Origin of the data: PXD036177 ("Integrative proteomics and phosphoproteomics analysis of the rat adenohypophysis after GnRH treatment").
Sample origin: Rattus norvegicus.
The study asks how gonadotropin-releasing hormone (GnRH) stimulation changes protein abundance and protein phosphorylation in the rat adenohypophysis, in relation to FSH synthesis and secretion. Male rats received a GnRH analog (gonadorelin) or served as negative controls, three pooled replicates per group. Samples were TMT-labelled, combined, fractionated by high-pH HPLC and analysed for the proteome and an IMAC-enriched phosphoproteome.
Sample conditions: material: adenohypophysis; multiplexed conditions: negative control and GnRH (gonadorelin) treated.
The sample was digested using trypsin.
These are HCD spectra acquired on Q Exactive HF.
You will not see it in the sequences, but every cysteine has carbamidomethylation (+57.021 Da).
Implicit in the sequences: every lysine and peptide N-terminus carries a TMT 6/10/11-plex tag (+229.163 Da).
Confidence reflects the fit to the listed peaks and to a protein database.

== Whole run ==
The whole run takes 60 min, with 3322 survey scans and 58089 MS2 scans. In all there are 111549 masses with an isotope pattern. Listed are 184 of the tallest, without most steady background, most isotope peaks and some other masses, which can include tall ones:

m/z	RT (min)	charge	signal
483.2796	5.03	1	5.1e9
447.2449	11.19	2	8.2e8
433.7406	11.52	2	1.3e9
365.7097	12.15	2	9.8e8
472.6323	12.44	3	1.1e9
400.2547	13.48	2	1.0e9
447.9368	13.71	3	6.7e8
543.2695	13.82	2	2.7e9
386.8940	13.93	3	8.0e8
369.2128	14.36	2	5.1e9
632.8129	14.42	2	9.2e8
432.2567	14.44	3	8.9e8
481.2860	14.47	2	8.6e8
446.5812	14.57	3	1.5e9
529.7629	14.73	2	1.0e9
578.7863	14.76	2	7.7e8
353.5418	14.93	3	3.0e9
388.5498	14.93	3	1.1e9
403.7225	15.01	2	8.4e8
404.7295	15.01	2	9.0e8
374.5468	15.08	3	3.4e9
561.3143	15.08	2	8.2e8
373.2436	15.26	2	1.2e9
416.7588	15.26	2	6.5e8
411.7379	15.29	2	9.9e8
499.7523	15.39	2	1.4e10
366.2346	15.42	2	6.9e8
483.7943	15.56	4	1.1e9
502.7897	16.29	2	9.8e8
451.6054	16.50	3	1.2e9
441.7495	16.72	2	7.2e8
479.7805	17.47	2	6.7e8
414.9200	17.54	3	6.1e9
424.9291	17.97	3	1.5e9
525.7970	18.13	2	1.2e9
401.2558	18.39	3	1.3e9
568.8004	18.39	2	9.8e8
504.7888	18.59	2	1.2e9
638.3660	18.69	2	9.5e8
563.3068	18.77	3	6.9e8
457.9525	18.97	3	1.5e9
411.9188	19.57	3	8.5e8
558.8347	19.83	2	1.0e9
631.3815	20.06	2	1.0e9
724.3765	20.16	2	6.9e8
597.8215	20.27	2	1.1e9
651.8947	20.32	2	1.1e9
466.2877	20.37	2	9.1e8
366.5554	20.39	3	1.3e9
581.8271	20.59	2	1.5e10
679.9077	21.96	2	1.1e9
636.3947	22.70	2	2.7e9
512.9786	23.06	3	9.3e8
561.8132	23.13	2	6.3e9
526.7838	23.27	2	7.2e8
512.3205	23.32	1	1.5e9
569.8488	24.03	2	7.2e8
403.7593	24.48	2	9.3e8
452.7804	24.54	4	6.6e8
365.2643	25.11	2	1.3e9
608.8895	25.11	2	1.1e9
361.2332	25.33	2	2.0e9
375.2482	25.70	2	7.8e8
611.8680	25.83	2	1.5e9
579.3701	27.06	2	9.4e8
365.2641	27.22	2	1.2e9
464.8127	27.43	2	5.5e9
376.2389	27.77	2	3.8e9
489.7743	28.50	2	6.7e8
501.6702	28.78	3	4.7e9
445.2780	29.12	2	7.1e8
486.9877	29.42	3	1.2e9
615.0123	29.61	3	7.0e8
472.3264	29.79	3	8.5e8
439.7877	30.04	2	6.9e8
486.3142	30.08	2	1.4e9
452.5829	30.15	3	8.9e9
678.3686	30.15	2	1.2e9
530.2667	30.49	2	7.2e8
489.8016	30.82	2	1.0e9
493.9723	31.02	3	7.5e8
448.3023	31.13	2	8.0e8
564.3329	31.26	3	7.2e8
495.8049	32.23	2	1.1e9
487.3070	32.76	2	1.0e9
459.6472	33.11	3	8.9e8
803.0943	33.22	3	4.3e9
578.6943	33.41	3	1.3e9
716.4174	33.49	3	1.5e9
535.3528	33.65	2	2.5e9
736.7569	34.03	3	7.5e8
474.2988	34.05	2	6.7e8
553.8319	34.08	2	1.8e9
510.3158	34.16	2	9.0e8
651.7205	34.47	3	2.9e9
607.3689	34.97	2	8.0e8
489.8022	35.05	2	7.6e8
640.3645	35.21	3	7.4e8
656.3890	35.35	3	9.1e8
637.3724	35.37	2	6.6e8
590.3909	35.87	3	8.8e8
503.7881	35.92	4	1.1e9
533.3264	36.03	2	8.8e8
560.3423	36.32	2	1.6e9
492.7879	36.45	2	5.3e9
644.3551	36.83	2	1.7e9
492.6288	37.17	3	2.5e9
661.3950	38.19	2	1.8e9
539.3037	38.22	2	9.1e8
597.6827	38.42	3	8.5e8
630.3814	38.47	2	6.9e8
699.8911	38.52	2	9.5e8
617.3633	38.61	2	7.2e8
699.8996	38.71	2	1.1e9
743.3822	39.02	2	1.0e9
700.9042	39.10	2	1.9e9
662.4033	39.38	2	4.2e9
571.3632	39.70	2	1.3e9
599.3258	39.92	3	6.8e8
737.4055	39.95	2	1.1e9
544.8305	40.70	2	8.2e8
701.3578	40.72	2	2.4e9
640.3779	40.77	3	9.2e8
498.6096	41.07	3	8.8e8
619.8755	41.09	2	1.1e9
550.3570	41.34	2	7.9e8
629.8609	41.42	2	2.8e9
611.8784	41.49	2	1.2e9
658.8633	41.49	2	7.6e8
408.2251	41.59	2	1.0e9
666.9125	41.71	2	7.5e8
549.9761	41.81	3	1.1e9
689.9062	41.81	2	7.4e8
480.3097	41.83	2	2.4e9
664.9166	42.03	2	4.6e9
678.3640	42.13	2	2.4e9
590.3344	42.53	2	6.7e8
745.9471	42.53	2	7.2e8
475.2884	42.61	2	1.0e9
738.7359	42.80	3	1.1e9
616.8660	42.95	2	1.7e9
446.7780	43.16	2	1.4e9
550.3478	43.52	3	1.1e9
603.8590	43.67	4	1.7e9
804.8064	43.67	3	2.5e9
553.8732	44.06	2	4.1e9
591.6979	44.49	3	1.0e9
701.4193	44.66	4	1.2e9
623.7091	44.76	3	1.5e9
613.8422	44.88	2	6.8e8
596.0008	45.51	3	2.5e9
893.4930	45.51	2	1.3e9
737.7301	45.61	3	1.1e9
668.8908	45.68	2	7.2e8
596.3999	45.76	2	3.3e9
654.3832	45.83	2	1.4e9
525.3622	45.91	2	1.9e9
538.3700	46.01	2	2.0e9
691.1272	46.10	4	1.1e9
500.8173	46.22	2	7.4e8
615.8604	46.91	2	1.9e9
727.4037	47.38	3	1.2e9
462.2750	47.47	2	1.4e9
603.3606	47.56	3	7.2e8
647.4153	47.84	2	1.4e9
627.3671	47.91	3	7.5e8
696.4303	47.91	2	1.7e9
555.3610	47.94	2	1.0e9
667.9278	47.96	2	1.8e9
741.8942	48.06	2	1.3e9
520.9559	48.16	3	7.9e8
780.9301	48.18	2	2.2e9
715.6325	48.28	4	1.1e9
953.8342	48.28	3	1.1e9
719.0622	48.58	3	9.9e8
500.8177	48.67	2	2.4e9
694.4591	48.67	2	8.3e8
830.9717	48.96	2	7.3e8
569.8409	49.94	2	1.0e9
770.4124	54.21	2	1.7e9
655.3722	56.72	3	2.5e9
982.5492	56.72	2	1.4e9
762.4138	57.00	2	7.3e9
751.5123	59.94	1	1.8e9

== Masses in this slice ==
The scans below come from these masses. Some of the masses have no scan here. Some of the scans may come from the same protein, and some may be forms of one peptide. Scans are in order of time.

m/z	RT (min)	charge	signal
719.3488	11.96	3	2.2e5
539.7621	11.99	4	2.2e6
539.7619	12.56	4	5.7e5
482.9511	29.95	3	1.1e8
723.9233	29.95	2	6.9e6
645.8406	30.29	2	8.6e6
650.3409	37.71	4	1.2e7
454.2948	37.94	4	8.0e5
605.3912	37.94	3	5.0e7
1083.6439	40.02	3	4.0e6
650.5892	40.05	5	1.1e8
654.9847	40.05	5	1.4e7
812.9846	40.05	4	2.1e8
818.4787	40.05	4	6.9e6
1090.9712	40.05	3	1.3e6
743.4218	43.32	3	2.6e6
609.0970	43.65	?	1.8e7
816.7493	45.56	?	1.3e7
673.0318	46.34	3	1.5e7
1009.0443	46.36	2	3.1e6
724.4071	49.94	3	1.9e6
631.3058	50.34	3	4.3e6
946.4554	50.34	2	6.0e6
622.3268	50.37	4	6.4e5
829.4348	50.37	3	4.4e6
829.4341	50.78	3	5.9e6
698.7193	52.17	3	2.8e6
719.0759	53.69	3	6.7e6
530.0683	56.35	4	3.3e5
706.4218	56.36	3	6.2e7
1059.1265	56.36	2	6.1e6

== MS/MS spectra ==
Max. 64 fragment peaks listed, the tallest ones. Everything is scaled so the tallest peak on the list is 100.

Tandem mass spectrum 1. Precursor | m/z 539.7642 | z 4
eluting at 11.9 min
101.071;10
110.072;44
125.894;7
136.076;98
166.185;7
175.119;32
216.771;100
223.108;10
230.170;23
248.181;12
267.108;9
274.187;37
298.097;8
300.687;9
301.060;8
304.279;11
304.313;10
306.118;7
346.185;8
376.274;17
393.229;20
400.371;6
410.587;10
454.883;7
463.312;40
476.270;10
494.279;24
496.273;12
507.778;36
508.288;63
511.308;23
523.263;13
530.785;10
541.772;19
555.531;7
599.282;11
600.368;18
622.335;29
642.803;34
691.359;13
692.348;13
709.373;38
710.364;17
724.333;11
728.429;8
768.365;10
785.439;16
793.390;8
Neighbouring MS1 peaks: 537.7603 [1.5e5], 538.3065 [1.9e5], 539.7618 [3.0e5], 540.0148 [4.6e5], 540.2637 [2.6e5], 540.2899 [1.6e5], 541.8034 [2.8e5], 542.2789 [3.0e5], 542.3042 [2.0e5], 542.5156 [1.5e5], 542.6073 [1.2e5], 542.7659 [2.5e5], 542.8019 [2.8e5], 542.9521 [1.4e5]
What each peak is: 101.071 = Q immonium; 110.072 = H immonium; 136.076 = Y immonium; 230.170 = intact tag; 298.097 = int CH; 300.687 = y3++; 376.274 = y1; 393.229 = b1; 463.312 = y2; 476.270 = b2-H2O; 494.279 = b2; 541.772 = y7++; 599.282 = y8++; 600.368 = y3; 622.335 = b3; 642.803 = y9++; 691.359 = b4-H2O; 692.348 = b4-NH3; 709.373 = b4; 724.333 = y10++; 728.429 = y4; 785.439 = y5
Best hit: YTQSYSN(deam)CHGQHSK
Est. probability: 98%
Source protein: Alpha-1-macroglobulin (A1m, Q63041)

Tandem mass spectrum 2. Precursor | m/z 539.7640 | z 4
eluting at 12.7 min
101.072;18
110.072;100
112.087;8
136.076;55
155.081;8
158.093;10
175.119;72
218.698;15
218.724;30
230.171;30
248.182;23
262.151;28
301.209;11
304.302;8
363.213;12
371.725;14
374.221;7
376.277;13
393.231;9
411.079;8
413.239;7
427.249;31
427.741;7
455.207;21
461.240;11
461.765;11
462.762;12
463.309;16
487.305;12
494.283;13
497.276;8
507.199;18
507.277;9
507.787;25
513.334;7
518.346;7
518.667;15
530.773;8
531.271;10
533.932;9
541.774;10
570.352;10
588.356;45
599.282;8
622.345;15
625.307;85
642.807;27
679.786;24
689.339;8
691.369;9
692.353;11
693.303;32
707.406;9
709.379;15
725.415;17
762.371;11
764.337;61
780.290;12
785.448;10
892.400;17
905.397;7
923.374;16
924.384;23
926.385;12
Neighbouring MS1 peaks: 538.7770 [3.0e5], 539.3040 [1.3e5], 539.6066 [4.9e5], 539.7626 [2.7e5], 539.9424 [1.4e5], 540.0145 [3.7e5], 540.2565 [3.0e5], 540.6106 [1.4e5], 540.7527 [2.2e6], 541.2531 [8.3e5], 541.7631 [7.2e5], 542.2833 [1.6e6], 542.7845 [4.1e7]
Same precursor as scan 1. Recurring here: that scan's b3, b4, y1, y2, y5, y7++, y8++ and y9++.
What each peak is: 101.072 = Q immonium; 110.072 = H immonium; 136.076 = Y immonium; 230.171 = intact tag; 376.277 = y1; 393.231 = b1; 461.765 = y6++; 463.309 = y2; 494.283 = b2; 541.774 = y7++; 599.282 = y8++; 622.345 = b3; 642.807 = y9++; 691.369 = b4-H2O; 692.353 = b4-NH3; 709.379 = b4; 785.448 = y5
Best hit: YTQSYSN(deam)CHGQHSK
Est. probability: 98%
Source protein: Alpha-1-macroglobulin (A1m, Q63041)

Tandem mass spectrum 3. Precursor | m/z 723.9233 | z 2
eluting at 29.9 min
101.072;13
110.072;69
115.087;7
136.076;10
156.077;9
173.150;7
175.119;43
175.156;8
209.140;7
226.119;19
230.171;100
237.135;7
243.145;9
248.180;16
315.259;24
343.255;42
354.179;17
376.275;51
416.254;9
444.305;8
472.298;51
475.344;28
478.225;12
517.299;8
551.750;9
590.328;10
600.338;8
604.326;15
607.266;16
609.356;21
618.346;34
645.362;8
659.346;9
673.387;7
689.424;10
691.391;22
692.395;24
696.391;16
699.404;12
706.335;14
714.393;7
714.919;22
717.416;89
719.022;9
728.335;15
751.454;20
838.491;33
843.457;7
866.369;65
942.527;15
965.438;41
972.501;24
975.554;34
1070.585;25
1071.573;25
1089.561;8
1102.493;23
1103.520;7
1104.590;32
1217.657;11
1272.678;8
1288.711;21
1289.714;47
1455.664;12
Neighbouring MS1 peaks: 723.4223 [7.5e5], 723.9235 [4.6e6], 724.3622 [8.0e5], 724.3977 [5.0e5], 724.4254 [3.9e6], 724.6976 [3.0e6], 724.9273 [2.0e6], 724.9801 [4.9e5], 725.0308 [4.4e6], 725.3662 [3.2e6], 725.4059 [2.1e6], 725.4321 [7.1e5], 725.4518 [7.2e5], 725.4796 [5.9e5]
What each peak is: 110.072 = H immonium; 230.171 = intact tag; 315.259 = a1; 343.255 = b1; 376.275 = y1; 444.305 = a2; 472.298 = b2; 475.344 = y2; 609.356 = b3; 696.391 = b4; 714.919 = p-H2O++; 751.454 = y4; 838.491 = y5; 843.457 = b5; 972.501 = b6; 975.554 = y6; 1071.573 = b7; 1104.590 = y7
Best hit: IEHSFEVK
Est. probability: 99%
Source protein: Alpha-1-macroglobulin (A1m, Q63041)
Further peaks fit a co-eluting peptide: WTTVPQQHVCVESTDR [z=3] - 175.119 = y1; 478.225 = y4; 517.299 = b2; 607.266 = y5; 618.346 = b3; 706.335 = y6; 717.416 = b4; 866.369 = y7; 942.527 = b6; 965.438 = y8; 1070.585 = b7; 1102.493 = y9; 1455.664 = y12

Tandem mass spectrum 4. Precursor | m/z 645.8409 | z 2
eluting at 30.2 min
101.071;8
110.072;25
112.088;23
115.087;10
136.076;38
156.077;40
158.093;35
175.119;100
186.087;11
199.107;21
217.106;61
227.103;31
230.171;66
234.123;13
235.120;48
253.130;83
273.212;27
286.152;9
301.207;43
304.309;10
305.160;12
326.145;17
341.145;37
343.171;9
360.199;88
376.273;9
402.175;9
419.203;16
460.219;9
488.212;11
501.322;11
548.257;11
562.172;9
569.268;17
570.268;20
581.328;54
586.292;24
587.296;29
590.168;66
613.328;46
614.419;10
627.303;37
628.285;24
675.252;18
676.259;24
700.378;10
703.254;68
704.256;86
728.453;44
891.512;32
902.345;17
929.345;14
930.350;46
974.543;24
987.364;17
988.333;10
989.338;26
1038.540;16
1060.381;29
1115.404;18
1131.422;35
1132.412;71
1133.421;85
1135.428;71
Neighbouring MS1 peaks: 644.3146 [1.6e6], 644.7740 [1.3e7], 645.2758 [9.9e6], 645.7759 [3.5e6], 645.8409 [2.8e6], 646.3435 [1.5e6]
What each peak is: 110.072 = H immonium; 136.076 = Y immonium; 156.077 = y1; 230.171 = intact tag; 235.120 = y2-H2O; 253.130 = y2; 273.212 = a1; 301.207 = b1; 501.322 = b3; 614.419 = b4; 728.453 = b5; 891.512 = b6; 1038.540 = b7
Best hit: ATVLNYM(ox)PH
Est. probability: 99%
Source protein: Alpha-1-macroglobulin (A1m, Q63041)

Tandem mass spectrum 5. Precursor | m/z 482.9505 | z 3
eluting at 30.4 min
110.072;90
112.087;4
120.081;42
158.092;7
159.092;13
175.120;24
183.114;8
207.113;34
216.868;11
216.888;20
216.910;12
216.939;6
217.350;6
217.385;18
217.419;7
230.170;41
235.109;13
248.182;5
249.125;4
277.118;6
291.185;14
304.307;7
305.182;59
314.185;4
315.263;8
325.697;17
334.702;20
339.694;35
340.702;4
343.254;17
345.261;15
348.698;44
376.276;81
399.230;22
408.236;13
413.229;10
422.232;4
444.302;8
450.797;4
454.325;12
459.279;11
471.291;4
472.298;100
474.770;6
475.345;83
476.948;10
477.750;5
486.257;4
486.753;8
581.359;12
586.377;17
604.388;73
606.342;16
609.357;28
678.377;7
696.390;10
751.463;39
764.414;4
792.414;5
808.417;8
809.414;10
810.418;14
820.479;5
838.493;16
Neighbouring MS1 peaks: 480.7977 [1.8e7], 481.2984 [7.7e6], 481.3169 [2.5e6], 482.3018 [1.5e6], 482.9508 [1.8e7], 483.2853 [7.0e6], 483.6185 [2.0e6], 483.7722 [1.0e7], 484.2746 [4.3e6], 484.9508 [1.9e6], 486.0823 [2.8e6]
Same neutral mass as scan 3, at another charge and at about the same time. The peaks in common include scan 3's b1, b2, b3, b4, y1, y2, y4 and y5.
What each peak is: 110.072 = H immonium; 120.081 = F immonium; 207.113 = int SF-CO; 230.170 = intact tag; 235.109 = int SF; 249.125 = int FE-CO; 277.118 = int FE; 305.182 = b3++; 315.263 = a1; 339.694 = b4-H2O++; 343.254 = b1; 348.698 = b4++; 376.276 = y1; 413.229 = b5-H2O++; 422.232 = b5++; 444.302 = a2; 472.298 = b2; 475.345 = y2; 476.948 = p-H2O+++; 477.750 = b6-H2O++; 486.753 = b6++; 581.359 = a3; 586.377 = y3-H2O; 604.388 = y3; 609.357 = b3; 678.377 = b4-H2O; 696.390 = b4; 751.463 = y4; 820.479 = y5-H2O; 838.493 = y5
Best hit: IEHSFEVK
Est. probability: 99%
Source protein: Alpha-1-macroglobulin (A1m, Q63041)

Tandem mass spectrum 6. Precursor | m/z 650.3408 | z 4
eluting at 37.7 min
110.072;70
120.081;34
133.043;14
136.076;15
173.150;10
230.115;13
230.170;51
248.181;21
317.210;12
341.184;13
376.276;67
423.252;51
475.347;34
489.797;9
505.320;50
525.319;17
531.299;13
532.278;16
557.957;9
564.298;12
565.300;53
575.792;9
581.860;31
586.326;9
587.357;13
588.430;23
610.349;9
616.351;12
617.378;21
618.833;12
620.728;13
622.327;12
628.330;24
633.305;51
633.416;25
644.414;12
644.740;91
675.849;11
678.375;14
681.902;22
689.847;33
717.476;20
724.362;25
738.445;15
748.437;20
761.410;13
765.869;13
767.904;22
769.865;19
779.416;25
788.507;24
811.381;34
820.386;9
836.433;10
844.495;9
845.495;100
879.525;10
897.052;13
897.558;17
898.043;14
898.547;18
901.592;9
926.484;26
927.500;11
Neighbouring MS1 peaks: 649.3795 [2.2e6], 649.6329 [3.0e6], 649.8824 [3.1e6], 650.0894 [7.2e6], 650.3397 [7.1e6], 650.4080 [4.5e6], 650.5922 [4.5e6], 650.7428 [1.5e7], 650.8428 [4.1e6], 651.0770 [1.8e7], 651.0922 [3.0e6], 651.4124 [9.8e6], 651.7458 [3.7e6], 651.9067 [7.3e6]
What each peak is: -
Best hit: unidentified

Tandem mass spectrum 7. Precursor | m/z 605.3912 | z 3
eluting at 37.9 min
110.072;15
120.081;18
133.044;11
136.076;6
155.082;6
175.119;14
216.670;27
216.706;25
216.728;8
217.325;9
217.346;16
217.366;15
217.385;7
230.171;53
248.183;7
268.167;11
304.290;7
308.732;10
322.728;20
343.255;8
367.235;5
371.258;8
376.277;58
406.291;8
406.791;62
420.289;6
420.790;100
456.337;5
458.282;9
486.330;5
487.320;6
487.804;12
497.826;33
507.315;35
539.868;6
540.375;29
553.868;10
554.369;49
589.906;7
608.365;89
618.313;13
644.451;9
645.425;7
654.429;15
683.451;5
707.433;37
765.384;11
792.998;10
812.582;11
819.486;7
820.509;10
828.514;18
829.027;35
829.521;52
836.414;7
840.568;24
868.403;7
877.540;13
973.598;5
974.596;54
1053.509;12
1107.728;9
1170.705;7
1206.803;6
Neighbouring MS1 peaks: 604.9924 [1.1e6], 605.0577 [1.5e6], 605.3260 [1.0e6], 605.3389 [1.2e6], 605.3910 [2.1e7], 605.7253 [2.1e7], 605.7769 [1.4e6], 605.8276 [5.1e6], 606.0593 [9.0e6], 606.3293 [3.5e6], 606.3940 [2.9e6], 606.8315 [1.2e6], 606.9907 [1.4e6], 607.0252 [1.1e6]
What each peak is: 155.082 = int PG; 230.171 = intact tag; 268.167 = int PGL; 322.728 = b2++; 367.235 = int VPGL; 371.258 = b3++; 376.277 = y1; 420.790 = b4++; 487.804 = y7++; 497.826 = b6++; 507.315 = y2; 554.369 = b7++; 608.365 = y3; 644.451 = b2; 645.425 = b9-H2O++; 654.429 = b9++; 707.433 = y4; 812.582 = a4; 820.509 = y5; 840.568 = b4; 877.540 = y6; 974.596 = y7; 1107.728 = b7; 1170.705 = y9; 1206.803 = b8
Best hit: GKPVPGLVTMK
Est. probability: 99%
Source protein: Alpha-1-macroglobulin (A1m, Q63041)

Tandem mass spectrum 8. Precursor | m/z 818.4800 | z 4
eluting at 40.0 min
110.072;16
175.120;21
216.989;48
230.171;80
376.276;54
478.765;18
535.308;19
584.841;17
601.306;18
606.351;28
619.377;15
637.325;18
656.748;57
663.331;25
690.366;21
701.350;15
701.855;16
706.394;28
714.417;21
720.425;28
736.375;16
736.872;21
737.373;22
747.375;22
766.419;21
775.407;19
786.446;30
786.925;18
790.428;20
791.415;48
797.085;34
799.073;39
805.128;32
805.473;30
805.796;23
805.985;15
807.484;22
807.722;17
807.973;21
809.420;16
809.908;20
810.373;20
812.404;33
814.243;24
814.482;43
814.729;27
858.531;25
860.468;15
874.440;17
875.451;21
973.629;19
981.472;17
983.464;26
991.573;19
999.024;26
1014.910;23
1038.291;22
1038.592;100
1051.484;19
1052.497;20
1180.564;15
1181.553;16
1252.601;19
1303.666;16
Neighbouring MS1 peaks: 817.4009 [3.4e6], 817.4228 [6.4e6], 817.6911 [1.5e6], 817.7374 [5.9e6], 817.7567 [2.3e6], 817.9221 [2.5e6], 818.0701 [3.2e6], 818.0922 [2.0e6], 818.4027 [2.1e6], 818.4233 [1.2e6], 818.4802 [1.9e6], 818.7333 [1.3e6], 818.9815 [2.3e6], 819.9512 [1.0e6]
What each peak is: -
Best hit: no confident match

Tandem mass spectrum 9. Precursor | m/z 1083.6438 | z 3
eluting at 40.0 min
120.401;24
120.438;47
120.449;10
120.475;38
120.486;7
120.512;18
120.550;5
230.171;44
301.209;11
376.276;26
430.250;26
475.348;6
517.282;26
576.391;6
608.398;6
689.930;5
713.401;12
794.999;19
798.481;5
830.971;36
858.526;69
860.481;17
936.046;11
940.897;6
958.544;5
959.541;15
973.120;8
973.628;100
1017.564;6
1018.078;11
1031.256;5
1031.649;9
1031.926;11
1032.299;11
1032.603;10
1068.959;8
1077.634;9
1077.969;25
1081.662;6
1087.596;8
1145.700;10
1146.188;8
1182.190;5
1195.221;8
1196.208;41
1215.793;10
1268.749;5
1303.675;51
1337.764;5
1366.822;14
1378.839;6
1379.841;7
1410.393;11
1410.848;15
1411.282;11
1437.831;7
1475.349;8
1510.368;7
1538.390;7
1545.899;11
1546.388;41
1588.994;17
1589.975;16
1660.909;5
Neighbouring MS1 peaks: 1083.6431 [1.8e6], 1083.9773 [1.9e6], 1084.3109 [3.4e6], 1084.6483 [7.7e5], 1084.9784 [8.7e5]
What each peak is: 230.171 = intact tag; 301.209 = b1; 376.276 = y1; 430.250 = b2; 475.348 = y2; 517.282 = b3; 576.391 = y3; 608.398 = y7++; 689.930 = y8++; 713.401 = b5; 794.999 = y10++; 830.971 = b11++; 858.526 = y6; 860.481 = b6; 936.046 = b13++; 959.541 = b7; 973.628 = y11++; 1017.564 = b14++; 1077.634 = p-H2O+++; 1077.969 = p-NH3+++; 1081.662 = y13++; 1087.596 = b8; 1145.700 = y14++; 1195.221 = y15++; 1196.208 = b15++; 1215.793 = y7; 1268.749 = y16++; 1303.675 = b10; 1366.822 = y18++; 1378.839 = y8; 1379.841 = y8 M+1; 1588.994 = y10; 1660.909 = b11
Best hit: AESPVFVQTDKPIYKPGQTVK
Est. probability: 99%
Source protein: Alpha-1-macroglobulin (A1m, Q63041)

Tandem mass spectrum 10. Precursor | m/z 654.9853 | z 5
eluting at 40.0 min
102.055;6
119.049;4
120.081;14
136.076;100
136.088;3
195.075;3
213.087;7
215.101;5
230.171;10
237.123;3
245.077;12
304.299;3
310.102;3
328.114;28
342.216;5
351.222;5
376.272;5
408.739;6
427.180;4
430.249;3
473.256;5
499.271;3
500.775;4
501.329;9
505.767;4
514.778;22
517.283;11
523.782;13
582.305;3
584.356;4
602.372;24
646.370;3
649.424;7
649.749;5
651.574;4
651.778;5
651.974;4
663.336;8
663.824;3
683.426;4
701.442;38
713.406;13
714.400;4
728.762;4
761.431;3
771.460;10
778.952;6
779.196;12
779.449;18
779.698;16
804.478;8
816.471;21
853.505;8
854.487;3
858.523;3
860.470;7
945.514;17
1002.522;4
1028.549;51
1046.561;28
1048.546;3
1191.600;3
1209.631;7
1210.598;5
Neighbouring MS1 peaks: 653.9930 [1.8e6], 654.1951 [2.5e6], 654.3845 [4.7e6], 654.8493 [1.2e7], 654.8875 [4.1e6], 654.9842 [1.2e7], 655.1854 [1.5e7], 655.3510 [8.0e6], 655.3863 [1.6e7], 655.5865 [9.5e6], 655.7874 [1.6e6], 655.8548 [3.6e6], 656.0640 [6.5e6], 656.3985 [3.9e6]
Compared with scan 9, this peptide measures about 21.98 Da heavier. The peaks in common include that scan's b2, b3, b5, b6, y1 and y6. Moved by the same mass, divided by the ion's charge: that scan's b14++ to 1028.549.
What each peak is: 102.055 = E immonium; 120.081 = F immonium; 136.076 = Y immonium; 230.171 = intact tag; 376.272 = y1; 430.249 = b2; 499.271 = b3-H2O; 517.283 = b3; 649.424 = y11+++; 651.574 = p-NH3^5; 651.778 = p-NH3^5 M+1; 651.974 = p-NH3^5 M+2; 713.406 = b5; 728.762 = y13+++; 771.460 = y14+++; 804.478 = y15+++; 853.505 = y16+++; 858.523 = y6; 860.470 = b6; 1028.549 = b14++
Best hit: AESPVFVQTDKPIYKPGQTVK, carrying a sodium ion in place of a proton (+21.982 Da) at an undetermined site
Est. probability: 90%
Source protein: Alpha-1-macroglobulin (A1m, Q63041)

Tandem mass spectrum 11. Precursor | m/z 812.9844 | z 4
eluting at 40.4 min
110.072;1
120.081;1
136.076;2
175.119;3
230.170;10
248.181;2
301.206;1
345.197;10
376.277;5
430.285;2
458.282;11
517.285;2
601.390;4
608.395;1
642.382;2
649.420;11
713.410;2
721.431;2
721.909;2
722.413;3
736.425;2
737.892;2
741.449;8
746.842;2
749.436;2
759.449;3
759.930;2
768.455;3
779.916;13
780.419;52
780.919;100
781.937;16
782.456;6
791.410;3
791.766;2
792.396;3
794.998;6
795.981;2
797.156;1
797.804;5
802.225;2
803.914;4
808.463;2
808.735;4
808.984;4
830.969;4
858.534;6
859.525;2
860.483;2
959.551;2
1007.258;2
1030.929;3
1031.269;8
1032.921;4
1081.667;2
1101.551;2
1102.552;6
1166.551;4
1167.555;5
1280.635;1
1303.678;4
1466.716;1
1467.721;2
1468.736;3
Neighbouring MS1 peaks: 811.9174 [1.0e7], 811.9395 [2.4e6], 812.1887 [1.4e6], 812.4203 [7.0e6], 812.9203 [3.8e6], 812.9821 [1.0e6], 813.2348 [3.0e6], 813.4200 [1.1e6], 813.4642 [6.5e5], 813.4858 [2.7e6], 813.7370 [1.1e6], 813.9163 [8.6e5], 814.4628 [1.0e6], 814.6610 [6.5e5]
Same neutral mass as scan 9, at another charge and at about the same time. Recurring here: that scan's b7, b10, b11++, y1, y6, y7++, y10++ and y13++.
What each peak is: 120.081 = F immonium; 136.076 = Y immonium; 230.170 = intact tag; 301.206 = b1; 376.277 = y1; 517.285 = b3; 608.395 = y7++; 649.420 = y11+++; 713.410 = b5; 794.998 = y10++; 797.156 = y15+++; 797.804 = b15+++; 808.735 = p-NH3++++; 808.984 = p-NH3++++ M+1; 830.969 = b11++; 858.534 = y6; 860.483 = b6; 959.551 = b7; 1081.667 = y13++; 1303.678 = b10
Best hit: AESPVFVQTDKPIYKPGQTVK
Est. probability: 99%
Source protein: Alpha-1-macroglobulin (A1m, Q63041)

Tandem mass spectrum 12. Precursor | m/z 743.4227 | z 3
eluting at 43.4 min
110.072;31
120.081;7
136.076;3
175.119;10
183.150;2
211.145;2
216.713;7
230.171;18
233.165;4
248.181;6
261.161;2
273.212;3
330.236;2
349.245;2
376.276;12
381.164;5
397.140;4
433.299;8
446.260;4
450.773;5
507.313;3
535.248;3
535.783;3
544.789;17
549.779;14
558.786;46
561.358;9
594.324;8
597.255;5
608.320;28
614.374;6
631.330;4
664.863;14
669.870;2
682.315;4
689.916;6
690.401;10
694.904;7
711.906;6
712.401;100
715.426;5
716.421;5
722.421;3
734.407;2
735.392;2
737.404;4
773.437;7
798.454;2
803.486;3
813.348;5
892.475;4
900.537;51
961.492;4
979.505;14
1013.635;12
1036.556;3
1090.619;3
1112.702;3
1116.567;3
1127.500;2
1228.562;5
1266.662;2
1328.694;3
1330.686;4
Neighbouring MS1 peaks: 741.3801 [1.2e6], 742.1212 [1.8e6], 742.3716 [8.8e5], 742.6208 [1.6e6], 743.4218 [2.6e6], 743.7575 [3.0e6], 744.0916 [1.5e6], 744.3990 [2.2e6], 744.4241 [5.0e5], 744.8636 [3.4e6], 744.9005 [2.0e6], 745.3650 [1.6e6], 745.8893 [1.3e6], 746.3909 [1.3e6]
What each peak is: 110.072 = H immonium; 120.081 = F immonium; 183.150 = int LP-CO; 211.145 = int LP; 230.171 = intact tag; 233.165 = int IF-CO; 261.161 = int IF; 376.276 = y1; 433.299 = y2; 450.773 = y6++; 507.313 = y7++; 549.779 = b9-H2O++; 558.786 = b9++; 561.358 = y3; 608.320 = b10++; 664.863 = b11++; 690.401 = y4; 803.486 = y5; 892.475 = b7; 900.537 = y6; 961.492 = b8-H2O; 979.505 = b8; 1116.567 = b9
Best hit: GSIFNSGSHVLPLEQGK
Est. probability: 99%
Source protein: Alpha-1-macroglobulin (A1m, Q63041)

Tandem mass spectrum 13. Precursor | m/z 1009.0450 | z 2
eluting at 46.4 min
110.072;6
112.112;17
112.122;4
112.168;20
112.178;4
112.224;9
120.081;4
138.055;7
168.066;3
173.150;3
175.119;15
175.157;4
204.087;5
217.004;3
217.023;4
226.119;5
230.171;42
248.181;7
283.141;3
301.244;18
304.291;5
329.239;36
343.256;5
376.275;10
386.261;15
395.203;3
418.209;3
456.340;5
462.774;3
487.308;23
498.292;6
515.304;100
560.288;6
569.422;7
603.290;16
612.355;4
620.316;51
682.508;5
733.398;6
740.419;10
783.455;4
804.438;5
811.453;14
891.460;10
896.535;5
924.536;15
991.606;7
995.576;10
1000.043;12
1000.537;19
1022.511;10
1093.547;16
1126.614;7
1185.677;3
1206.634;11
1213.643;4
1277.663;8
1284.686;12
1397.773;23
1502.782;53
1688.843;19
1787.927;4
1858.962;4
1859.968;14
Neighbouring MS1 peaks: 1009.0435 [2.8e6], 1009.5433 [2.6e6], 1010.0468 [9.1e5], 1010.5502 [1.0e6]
What each peak is: 175.119 = y1; 226.119 = int PQ; 230.171 = intact tag; 283.141 = int PGAG; 301.244 = a1; 329.239 = b1; 386.261 = b2; 395.203 = y3; 487.308 = a3; 515.304 = b3; 603.290 = y6-NH3; 612.355 = b4; 620.316 = y6; 733.398 = y7; 740.419 = b5; 783.455 = a6; 804.438 = y8; 811.453 = b6; 924.536 = b7; 995.576 = b8; 1000.043 = p-H2O++; 1000.537 = p-NH3++; 1022.511 = y10; 1093.547 = y11; 1126.614 = b9; 1206.634 = y12; 1213.643 = b10; 1277.663 = y13; 1284.686 = b11; 1397.773 = b12; 1502.782 = y15; 1688.843 = y17
Best hit: VGEPQALAMSAIPGAGYR
Est. probability: 99%
Source protein: Alpha-1-macroglobulin (A1m, Q63041)

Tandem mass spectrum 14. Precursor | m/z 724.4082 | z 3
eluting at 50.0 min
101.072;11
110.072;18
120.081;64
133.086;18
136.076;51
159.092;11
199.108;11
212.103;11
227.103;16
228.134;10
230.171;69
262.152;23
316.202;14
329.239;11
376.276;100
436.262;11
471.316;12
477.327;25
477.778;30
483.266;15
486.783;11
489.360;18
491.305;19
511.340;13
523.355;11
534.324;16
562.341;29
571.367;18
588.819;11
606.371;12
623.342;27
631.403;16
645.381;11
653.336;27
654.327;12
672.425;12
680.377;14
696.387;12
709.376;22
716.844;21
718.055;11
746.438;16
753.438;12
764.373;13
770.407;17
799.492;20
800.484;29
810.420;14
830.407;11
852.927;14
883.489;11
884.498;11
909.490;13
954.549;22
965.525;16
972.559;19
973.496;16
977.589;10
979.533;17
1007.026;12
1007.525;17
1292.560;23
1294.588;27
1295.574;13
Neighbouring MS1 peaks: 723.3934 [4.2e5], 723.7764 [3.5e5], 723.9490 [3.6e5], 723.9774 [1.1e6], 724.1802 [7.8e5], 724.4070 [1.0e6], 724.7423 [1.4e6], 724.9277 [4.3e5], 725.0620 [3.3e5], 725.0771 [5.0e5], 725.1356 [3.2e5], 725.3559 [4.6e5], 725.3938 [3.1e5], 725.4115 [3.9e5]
What each peak is: 101.072 = Q immonium; 136.076 = Y immonium; 230.171 = intact tag; 376.276 = y1; 491.305 = y2; 562.341 = y3; 571.367 = b3; 645.381 = y4-CH4SO; 709.376 = y4; 810.420 = y5; 909.490 = y6-CH4SO; 954.549 = b7-H2O; 972.559 = b7; 973.496 = y6
Best hit: DLITQATLLYTM(ox)ADK
Est. probability: 99%
Source protein: RNA polymerase-associated protein CTR9 homolog (Ctr9, G3V897)

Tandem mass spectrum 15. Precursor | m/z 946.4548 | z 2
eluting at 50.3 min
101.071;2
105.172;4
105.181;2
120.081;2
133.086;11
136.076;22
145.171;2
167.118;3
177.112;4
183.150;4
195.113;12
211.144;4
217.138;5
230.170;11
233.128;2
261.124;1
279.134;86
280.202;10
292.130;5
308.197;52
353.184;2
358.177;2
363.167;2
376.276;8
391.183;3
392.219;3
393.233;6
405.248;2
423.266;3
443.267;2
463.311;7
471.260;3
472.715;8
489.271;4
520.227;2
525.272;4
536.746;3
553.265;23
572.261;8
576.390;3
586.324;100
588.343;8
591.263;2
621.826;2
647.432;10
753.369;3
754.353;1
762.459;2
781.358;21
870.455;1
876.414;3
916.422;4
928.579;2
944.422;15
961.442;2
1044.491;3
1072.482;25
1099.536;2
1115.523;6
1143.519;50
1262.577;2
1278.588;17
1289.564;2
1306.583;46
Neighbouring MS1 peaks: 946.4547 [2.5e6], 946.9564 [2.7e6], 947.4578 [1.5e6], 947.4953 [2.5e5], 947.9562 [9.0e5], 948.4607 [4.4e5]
What each peak is: 101.071 = Q immonium; 136.076 = Y immonium; 167.118 = int PP-CO; 183.150 = int PL-CO; 195.113 = int PP; 211.144 = int PL; 230.170 = intact tag; 261.124 = y2-H2O; 279.134 = y2; 292.130 = int YQ; 308.197 = int PPL; 358.177 = int YPP; 363.167 = int YQA; 392.219 = y3; 393.233 = b1; 405.248 = int PPLP; 471.260 = y4-H2O; 489.271 = y4; 520.227 = int PMYQ; 525.272 = a2; 553.265 = b2; 586.324 = y5; 591.263 = int PMYQA; 753.369 = a4; 781.358 = b4; 916.422 = a5; 944.422 = b5; 1044.491 = a6; 1072.482 = b6; 1115.523 = a7; 1143.519 = b7; 1278.588 = a8; 1289.564 = b8-NH3; 1306.583 = b8
Best hit: YCPMYQAYPPLPY
Est. probability: 99%
Source protein: Alpha-1-macroglobulin (A1m, Q63041)

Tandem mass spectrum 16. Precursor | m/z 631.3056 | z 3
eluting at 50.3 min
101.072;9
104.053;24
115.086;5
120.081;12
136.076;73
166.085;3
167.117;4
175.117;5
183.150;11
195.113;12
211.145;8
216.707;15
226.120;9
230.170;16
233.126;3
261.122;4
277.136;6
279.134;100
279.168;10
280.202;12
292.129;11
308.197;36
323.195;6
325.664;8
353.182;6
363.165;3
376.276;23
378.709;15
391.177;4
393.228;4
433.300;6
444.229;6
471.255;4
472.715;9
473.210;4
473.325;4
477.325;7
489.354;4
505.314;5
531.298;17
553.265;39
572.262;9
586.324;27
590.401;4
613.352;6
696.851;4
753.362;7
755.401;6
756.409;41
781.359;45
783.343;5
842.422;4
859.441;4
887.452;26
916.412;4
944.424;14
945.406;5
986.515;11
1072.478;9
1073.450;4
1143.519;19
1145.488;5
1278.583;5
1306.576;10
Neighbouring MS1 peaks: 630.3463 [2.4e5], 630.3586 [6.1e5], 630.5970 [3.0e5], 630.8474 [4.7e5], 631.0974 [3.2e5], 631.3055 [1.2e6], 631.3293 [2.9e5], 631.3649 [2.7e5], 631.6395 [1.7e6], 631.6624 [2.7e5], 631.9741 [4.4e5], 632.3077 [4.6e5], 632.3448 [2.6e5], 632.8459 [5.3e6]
The same neutral mass as scan 15, in a different charge state and at about the same time. Shared peaks include scan 15's b2, b4, b5, b6, b7, b8, y2 and y5.
What each peak is: 101.072 = Q immonium; 104.053 = M immonium; 136.076 = Y immonium; 167.117 = int PP-CO; 183.150 = int PL-CO; 195.113 = int PP; 211.145 = int PL; 230.170 = intact tag; 261.122 = y2-H2O; 279.134 = y2; 292.129 = int YQ; 308.197 = int PPL; 363.165 = int YQA; 553.265 = b2; 586.324 = y5; 753.362 = a4; 781.359 = b4; 944.424 = b5; 1072.478 = b6; 1143.519 = b7; 1278.583 = a8; 1306.576 = b8
Best hit: YCPMYQAYPPLPY
Est. probability: 99%
Source protein: Alpha-1-macroglobulin (A1m, Q63041)

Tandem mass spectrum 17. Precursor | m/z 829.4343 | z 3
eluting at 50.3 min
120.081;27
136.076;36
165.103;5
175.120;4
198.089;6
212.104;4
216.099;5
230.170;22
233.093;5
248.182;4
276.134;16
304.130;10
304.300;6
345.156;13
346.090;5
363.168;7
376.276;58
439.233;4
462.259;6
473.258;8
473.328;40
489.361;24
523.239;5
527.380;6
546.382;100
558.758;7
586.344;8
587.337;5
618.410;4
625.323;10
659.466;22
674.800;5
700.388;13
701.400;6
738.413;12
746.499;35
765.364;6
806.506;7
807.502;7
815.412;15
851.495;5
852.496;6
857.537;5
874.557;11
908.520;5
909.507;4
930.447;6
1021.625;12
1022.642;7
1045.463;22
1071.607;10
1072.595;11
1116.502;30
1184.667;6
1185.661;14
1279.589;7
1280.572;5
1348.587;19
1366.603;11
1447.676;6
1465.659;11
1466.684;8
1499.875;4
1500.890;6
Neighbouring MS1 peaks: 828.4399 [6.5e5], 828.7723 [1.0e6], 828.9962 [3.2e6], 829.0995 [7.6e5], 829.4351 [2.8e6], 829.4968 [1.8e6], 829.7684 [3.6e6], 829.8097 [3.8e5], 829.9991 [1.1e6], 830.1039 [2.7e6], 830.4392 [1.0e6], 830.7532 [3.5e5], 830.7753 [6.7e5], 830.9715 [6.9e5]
What each peak is: 120.081 = F immonium; 136.076 = Y immonium; 198.089 = int QS-H2O; 216.099 = int QS; 230.170 = intact tag; 276.134 = int FQ; 345.156 = int FQS-H2O; 346.090 = int DN(deam)D; 363.168 = int FQS; 376.276 = y1; 473.258 = b2; 489.361 = y2; 546.382 = y3; 586.344 = b3; 659.466 = y4; 700.388 = b4; 746.499 = y5; 815.412 = b5; 857.537 = y6-NH3; 874.557 = y6; 930.447 = b6; 1021.625 = y7; 1045.463 = b7; 1116.502 = b8; 1348.587 = b10-H2O; 1366.603 = b10; 1465.659 = b11
Best hit: QDLNDN(deam)DAYSVFQSIGLK
Est. probability: 98%
Source protein: Alpha-1-macroglobulin (A1m, Q63041)

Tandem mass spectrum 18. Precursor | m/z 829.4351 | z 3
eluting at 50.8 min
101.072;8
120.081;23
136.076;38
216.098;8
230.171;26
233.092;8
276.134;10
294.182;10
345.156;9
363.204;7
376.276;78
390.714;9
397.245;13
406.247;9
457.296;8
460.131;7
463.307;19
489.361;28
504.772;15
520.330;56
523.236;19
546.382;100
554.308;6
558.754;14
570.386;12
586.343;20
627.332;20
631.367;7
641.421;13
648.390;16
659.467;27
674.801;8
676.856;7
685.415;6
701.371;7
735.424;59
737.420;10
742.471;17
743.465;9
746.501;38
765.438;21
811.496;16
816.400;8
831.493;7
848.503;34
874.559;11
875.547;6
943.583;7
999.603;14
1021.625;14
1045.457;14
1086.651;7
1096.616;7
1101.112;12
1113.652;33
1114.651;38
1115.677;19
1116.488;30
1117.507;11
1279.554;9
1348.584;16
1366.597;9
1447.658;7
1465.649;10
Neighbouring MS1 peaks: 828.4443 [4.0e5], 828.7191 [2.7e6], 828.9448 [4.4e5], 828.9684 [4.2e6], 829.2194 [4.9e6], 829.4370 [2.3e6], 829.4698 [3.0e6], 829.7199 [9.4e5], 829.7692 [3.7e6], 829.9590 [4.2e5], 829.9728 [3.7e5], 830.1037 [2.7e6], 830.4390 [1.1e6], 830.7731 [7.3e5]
Same precursor as scan 17. A modification may sit on another residue here, which would move the fragments between the two sites. Recurring here: scan 17's b11, y1, y2, y3, y4, y5, y6 and y7.
What each peak is: 101.072 = Q immonium; 120.081 = F immonium; 136.076 = Y immonium; 216.098 = int QS; 230.171 = intact tag; 276.134 = int FQ; 376.276 = y1; 460.131 = int N(deam)DND; 489.361 = y2; 546.382 = y3; 586.343 = b3; 659.467 = y4; 701.371 = b4; 746.501 = y5; 816.400 = b5; 874.559 = y6; 1021.625 = y7; 1045.457 = b7; 1116.488 = b8; 1279.554 = b9; 1348.584 = b10-H2O; 1366.597 = b10; 1447.658 = b11-H2O; 1465.649 = b11
Best hit: QDLN(deam)DNDAYSVFQSIGLK
Est. probability: 98%
Source protein: Alpha-1-macroglobulin (A1m, Q63041)

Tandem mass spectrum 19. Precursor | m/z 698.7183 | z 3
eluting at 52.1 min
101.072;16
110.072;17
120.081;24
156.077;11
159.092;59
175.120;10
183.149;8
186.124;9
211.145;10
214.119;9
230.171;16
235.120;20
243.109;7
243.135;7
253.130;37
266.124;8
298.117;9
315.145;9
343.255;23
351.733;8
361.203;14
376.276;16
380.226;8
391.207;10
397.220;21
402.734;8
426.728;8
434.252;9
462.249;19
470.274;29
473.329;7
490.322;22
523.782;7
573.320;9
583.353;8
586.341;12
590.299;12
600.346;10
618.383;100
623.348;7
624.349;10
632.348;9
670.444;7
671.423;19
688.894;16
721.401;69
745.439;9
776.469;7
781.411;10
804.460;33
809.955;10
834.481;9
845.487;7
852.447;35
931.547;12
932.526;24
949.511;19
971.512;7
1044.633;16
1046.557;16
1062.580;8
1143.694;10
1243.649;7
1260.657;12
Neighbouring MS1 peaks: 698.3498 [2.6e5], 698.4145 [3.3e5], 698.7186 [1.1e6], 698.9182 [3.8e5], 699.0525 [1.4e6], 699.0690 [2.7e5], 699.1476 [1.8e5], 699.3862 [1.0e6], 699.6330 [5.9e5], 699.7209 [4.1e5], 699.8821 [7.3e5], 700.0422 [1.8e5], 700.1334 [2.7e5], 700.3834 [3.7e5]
What each peak is: 101.072 = Q immonium; 110.072 = H immonium; 120.081 = F immonium; 159.092 = W immonium; 183.149 = int LP-CO; 186.124 = int NV-CO; 211.145 = int LP; 214.119 = int NV; 230.171 = intact tag; 243.109 = int QN; 243.135 = y2-NH3; 266.124 = int HQ; 315.145 = int QW; 343.255 = b1; 361.203 = y7++; 397.220 = y3; 462.249 = int PGGLH; 490.322 = b2; 618.383 = b3; 624.349 = y6; 721.401 = y7; 776.469 = a4; 804.460 = b4; 834.481 = y8; 932.526 = b5; 949.511 = y9; 1046.557 = b6; 1260.657 = b8
Best hit: IFQWQNVDLPGGLHQL
Est. probability: 99%
Source protein: Alpha-1-macroglobulin (A1m, Q63041)

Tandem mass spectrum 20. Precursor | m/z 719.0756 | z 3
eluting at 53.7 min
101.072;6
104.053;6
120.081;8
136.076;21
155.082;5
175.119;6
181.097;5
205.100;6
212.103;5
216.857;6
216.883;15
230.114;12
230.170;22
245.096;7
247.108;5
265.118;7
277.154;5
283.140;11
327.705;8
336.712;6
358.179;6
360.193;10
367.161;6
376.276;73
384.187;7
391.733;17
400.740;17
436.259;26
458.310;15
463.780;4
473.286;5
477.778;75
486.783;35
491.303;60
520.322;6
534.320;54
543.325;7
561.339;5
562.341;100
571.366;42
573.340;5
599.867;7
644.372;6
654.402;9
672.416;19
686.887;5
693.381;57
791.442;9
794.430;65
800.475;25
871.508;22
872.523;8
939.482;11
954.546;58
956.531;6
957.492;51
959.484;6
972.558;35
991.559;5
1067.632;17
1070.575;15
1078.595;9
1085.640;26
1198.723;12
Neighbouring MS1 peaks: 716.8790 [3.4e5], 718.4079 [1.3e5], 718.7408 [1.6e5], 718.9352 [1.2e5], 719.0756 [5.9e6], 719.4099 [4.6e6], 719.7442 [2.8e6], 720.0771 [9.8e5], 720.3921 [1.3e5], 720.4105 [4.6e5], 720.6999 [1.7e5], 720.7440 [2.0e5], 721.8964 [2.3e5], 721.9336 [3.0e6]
Against scan 14, this peptide measures about 16.00 Da lighter. Shared peaks include scan 14's b3, b7, y1, y2 and y3. Moved by the same mass: that scan's y4 to 693.381, y5 to 794.430, y6 to 957.492.
What each peak is: 101.072 = Q immonium; 104.053 = M immonium; 136.076 = Y immonium; 212.103 = int TQ-H2O; 230.114 = int TQ; 230.170 = intact tag; 247.108 = int YT-H2O; 265.118 = int YT; 277.154 = int LY; 376.276 = y1; 491.303 = y2; 562.341 = y3; 571.366 = b3; 654.402 = b4-H2O; 672.416 = b4; 693.381 = y4; 794.430 = y5; 800.475 = b5; 871.508 = b6; 939.482 = y6-H2O; 954.546 = b7-H2O; 957.492 = y6; 972.558 = b7; 1067.632 = b8-H2O; 1070.575 = y7; 1085.640 = b8; 1198.723 = b9
Best hit: DLITQATLLYTMADK
Est. probability: 99%
Source protein: RNA polymerase-associated protein CTR9 homolog (Ctr9, G3V897)

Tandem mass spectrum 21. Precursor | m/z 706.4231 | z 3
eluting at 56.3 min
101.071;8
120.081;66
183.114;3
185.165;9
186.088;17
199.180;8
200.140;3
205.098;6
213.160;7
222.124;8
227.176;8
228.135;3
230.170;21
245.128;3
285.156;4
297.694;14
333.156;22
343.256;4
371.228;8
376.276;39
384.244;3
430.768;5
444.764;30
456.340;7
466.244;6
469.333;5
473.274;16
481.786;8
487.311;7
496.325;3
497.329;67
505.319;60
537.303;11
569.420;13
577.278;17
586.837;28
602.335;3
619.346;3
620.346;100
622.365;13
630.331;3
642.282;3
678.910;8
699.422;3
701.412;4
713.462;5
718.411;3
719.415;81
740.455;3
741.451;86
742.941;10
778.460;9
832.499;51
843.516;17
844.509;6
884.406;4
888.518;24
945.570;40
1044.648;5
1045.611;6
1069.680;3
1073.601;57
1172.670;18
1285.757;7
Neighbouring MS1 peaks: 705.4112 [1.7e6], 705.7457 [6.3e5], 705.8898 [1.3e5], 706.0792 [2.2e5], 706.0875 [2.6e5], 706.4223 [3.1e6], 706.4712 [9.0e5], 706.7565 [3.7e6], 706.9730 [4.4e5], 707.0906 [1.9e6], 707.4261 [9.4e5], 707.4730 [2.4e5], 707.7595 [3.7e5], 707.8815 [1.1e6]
What each peak is: 101.071 = Q immonium; 120.081 = F immonium; 185.165 = int VL-CO; 186.088 = int GQ; 199.180 = int LL-CO; 200.140 = int QV-CO; 205.098 = int FG; 213.160 = int VL; 227.176 = int LL; 228.135 = int QV; 230.170 = intact tag; 245.128 = int PF; 285.156 = int GQV; 333.156 = int FGQ; 376.276 = y1; 384.244 = b2; 469.333 = a3; 487.311 = y2-H2O; 497.329 = b3; 505.319 = y2; 577.278 = int PFFGQ; 602.335 = y3-H2O; 620.346 = y3; 719.415 = y4; 741.451 = b5; 832.499 = y5; 888.518 = b6; 1044.648 = y7; 1045.611 = a8; 1073.601 = b8; 1172.670 = b9; 1285.757 = b10
Best hit: PGLPFFGQVLLVDEK
Est. probability: 99%
Source protein: Alpha-1-macroglobulin (A1m, Q63041)

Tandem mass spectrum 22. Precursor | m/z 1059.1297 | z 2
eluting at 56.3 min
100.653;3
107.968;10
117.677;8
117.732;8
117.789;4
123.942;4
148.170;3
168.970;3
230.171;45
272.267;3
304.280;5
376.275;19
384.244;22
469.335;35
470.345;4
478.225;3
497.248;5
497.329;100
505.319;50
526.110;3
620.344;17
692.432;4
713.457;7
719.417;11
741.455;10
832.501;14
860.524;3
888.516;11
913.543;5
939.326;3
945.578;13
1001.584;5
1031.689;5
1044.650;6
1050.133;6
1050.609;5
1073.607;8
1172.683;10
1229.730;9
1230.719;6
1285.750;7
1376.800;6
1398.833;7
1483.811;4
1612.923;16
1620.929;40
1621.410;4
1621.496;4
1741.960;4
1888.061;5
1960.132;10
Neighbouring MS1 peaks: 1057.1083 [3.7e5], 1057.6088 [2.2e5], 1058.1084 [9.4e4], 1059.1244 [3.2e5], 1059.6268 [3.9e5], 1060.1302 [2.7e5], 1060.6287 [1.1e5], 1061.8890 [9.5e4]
The same neutral mass as scan 21, in a different charge state and at about the same time. Recurring here: that scan's b9, b10, y1, y2, y3, y4, y5 and y7.
What each peak is: 230.171 = intact tag; 376.275 = y1; 384.244 = b2; 469.335 = a3; 497.329 = b3; 505.319 = y2; 620.344 = y3; 713.457 = a5; 719.417 = y4; 741.455 = b5; 832.501 = y5; 860.524 = a6; 888.516 = b6; 945.578 = y6; 1044.650 = y7; 1050.133 = p-H2O++; 1050.609 = p-NH3++; 1073.607 = b8; 1172.683 = b9; 1229.730 = y9; 1285.750 = b10; 1376.800 = y10; 1398.833 = b11; 1612.923 = b13; 1620.929 = y12; 1741.960 = b14
Best hit: PGLPFFGQVLLVDEK
Est. probability: 99%
Source protein: Alpha-1-macroglobulin (A1m, Q63041)

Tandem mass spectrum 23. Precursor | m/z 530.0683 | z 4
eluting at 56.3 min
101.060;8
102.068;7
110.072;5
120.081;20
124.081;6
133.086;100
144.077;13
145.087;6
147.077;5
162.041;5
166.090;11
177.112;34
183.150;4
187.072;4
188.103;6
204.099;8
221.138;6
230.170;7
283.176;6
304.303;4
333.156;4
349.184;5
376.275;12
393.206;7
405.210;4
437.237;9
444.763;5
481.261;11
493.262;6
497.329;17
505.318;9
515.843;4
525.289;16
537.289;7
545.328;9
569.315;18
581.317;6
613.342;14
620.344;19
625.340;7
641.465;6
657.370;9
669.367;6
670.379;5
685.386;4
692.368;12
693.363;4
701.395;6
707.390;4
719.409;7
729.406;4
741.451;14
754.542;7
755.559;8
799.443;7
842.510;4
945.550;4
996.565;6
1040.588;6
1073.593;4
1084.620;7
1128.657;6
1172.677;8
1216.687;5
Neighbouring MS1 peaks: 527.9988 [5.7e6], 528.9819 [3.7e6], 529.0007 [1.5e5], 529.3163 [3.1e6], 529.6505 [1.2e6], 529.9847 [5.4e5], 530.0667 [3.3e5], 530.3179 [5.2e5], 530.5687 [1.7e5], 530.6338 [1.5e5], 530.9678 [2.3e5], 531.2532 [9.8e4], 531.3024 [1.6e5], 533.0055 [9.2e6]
The same neutral mass as scan 22, at another charge and at about the same time. Shared peaks include that scan's b3, b5, b8, b9, y1, y2, y3 and y4.
What each peak is: 120.081 = F immonium; 230.170 = intact tag; 376.275 = y1; 497.329 = b3; 505.318 = y2; 620.344 = y3; 701.395 = y4-H2O; 719.409 = y4; 741.451 = b5; 945.550 = b7; 1073.593 = b8; 1172.677 = b9
Best hit: PGLPFFGQVLLVDEK
Est. probability: 99%
Source protein: Alpha-1-macroglobulin (A1m, Q63041)

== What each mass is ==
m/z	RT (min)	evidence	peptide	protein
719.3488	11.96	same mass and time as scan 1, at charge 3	YTQSYSN(deam)CHGQHSK	A1m
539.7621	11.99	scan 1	YTQSYSN(deam)CHGQHSK	A1m
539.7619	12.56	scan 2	YTQSYSN(deam)CHGQHSK	A1m
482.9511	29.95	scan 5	IEHSFEVK	A1m
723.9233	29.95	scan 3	IEHSFEVK	A1m
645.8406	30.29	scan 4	ATVLNYM(ox)PH	A1m
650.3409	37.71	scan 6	unassigned	-
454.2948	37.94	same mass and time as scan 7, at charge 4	GKPVPGLVTMK	A1m
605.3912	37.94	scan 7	GKPVPGLVTMK	A1m
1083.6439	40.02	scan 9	AESPVFVQTDKPIYKPGQTVK	A1m
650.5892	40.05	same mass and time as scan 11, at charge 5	AESPVFVQTDKPIYKPGQTVK	A1m
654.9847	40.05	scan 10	AESPVFVQTDKPIYKPGQTVK with a sodium ion in place of a proton (+21.982 Da); the site is not settled	A1m
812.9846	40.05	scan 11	AESPVFVQTDKPIYKPGQTVK	A1m
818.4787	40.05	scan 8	unassigned	-
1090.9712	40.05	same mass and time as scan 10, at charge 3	AESPVFVQTDKPIYKPGQTVK, carrying a sodium ion in place of a proton (+21.982 Da) at an undetermined site	A1m
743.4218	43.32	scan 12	GSIFNSGSHVLPLEQGK	A1m
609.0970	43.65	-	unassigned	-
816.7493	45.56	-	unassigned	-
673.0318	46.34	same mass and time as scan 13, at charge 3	VGEPQALAMSAIPGAGYR	A1m
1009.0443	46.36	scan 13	VGEPQALAMSAIPGAGYR	A1m
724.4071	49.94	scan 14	DLITQATLLYTM(ox)ADK	Ctr9
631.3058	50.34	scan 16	YCPMYQAYPPLPY	A1m
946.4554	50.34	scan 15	YCPMYQAYPPLPY	A1m
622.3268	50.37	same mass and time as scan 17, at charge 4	QDLNDN(deam)DAYSVFQSIGLK	A1m
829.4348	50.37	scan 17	QDLNDN(deam)DAYSVFQSIGLK	A1m
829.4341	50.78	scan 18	QDLN(deam)DNDAYSVFQSIGLK	A1m
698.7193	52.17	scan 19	IFQWQNVDLPGGLHQL	A1m
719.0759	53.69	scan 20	DLITQATLLYTMADK	Ctr9
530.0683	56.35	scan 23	PGLPFFGQVLLVDEK	A1m
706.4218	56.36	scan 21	PGLPFFGQVLLVDEK	A1m
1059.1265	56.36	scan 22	PGLPFFGQVLLVDEK	A1m

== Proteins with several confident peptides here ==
- Scans 1, 2, 3, 4, 5, 7, 9, 10, 11, 12, 13, 15, 16, 17, 18, 19, 21, 22 and 23: 11 peptides of Alpha-1-macroglobulin (A1m, Q63041). These scans cover residues 123-143, 173-188, 213-220, 255-265, 270-283, 360-374, 502-518, 659-676, 688-718 and 826-834 of its 1500 residues.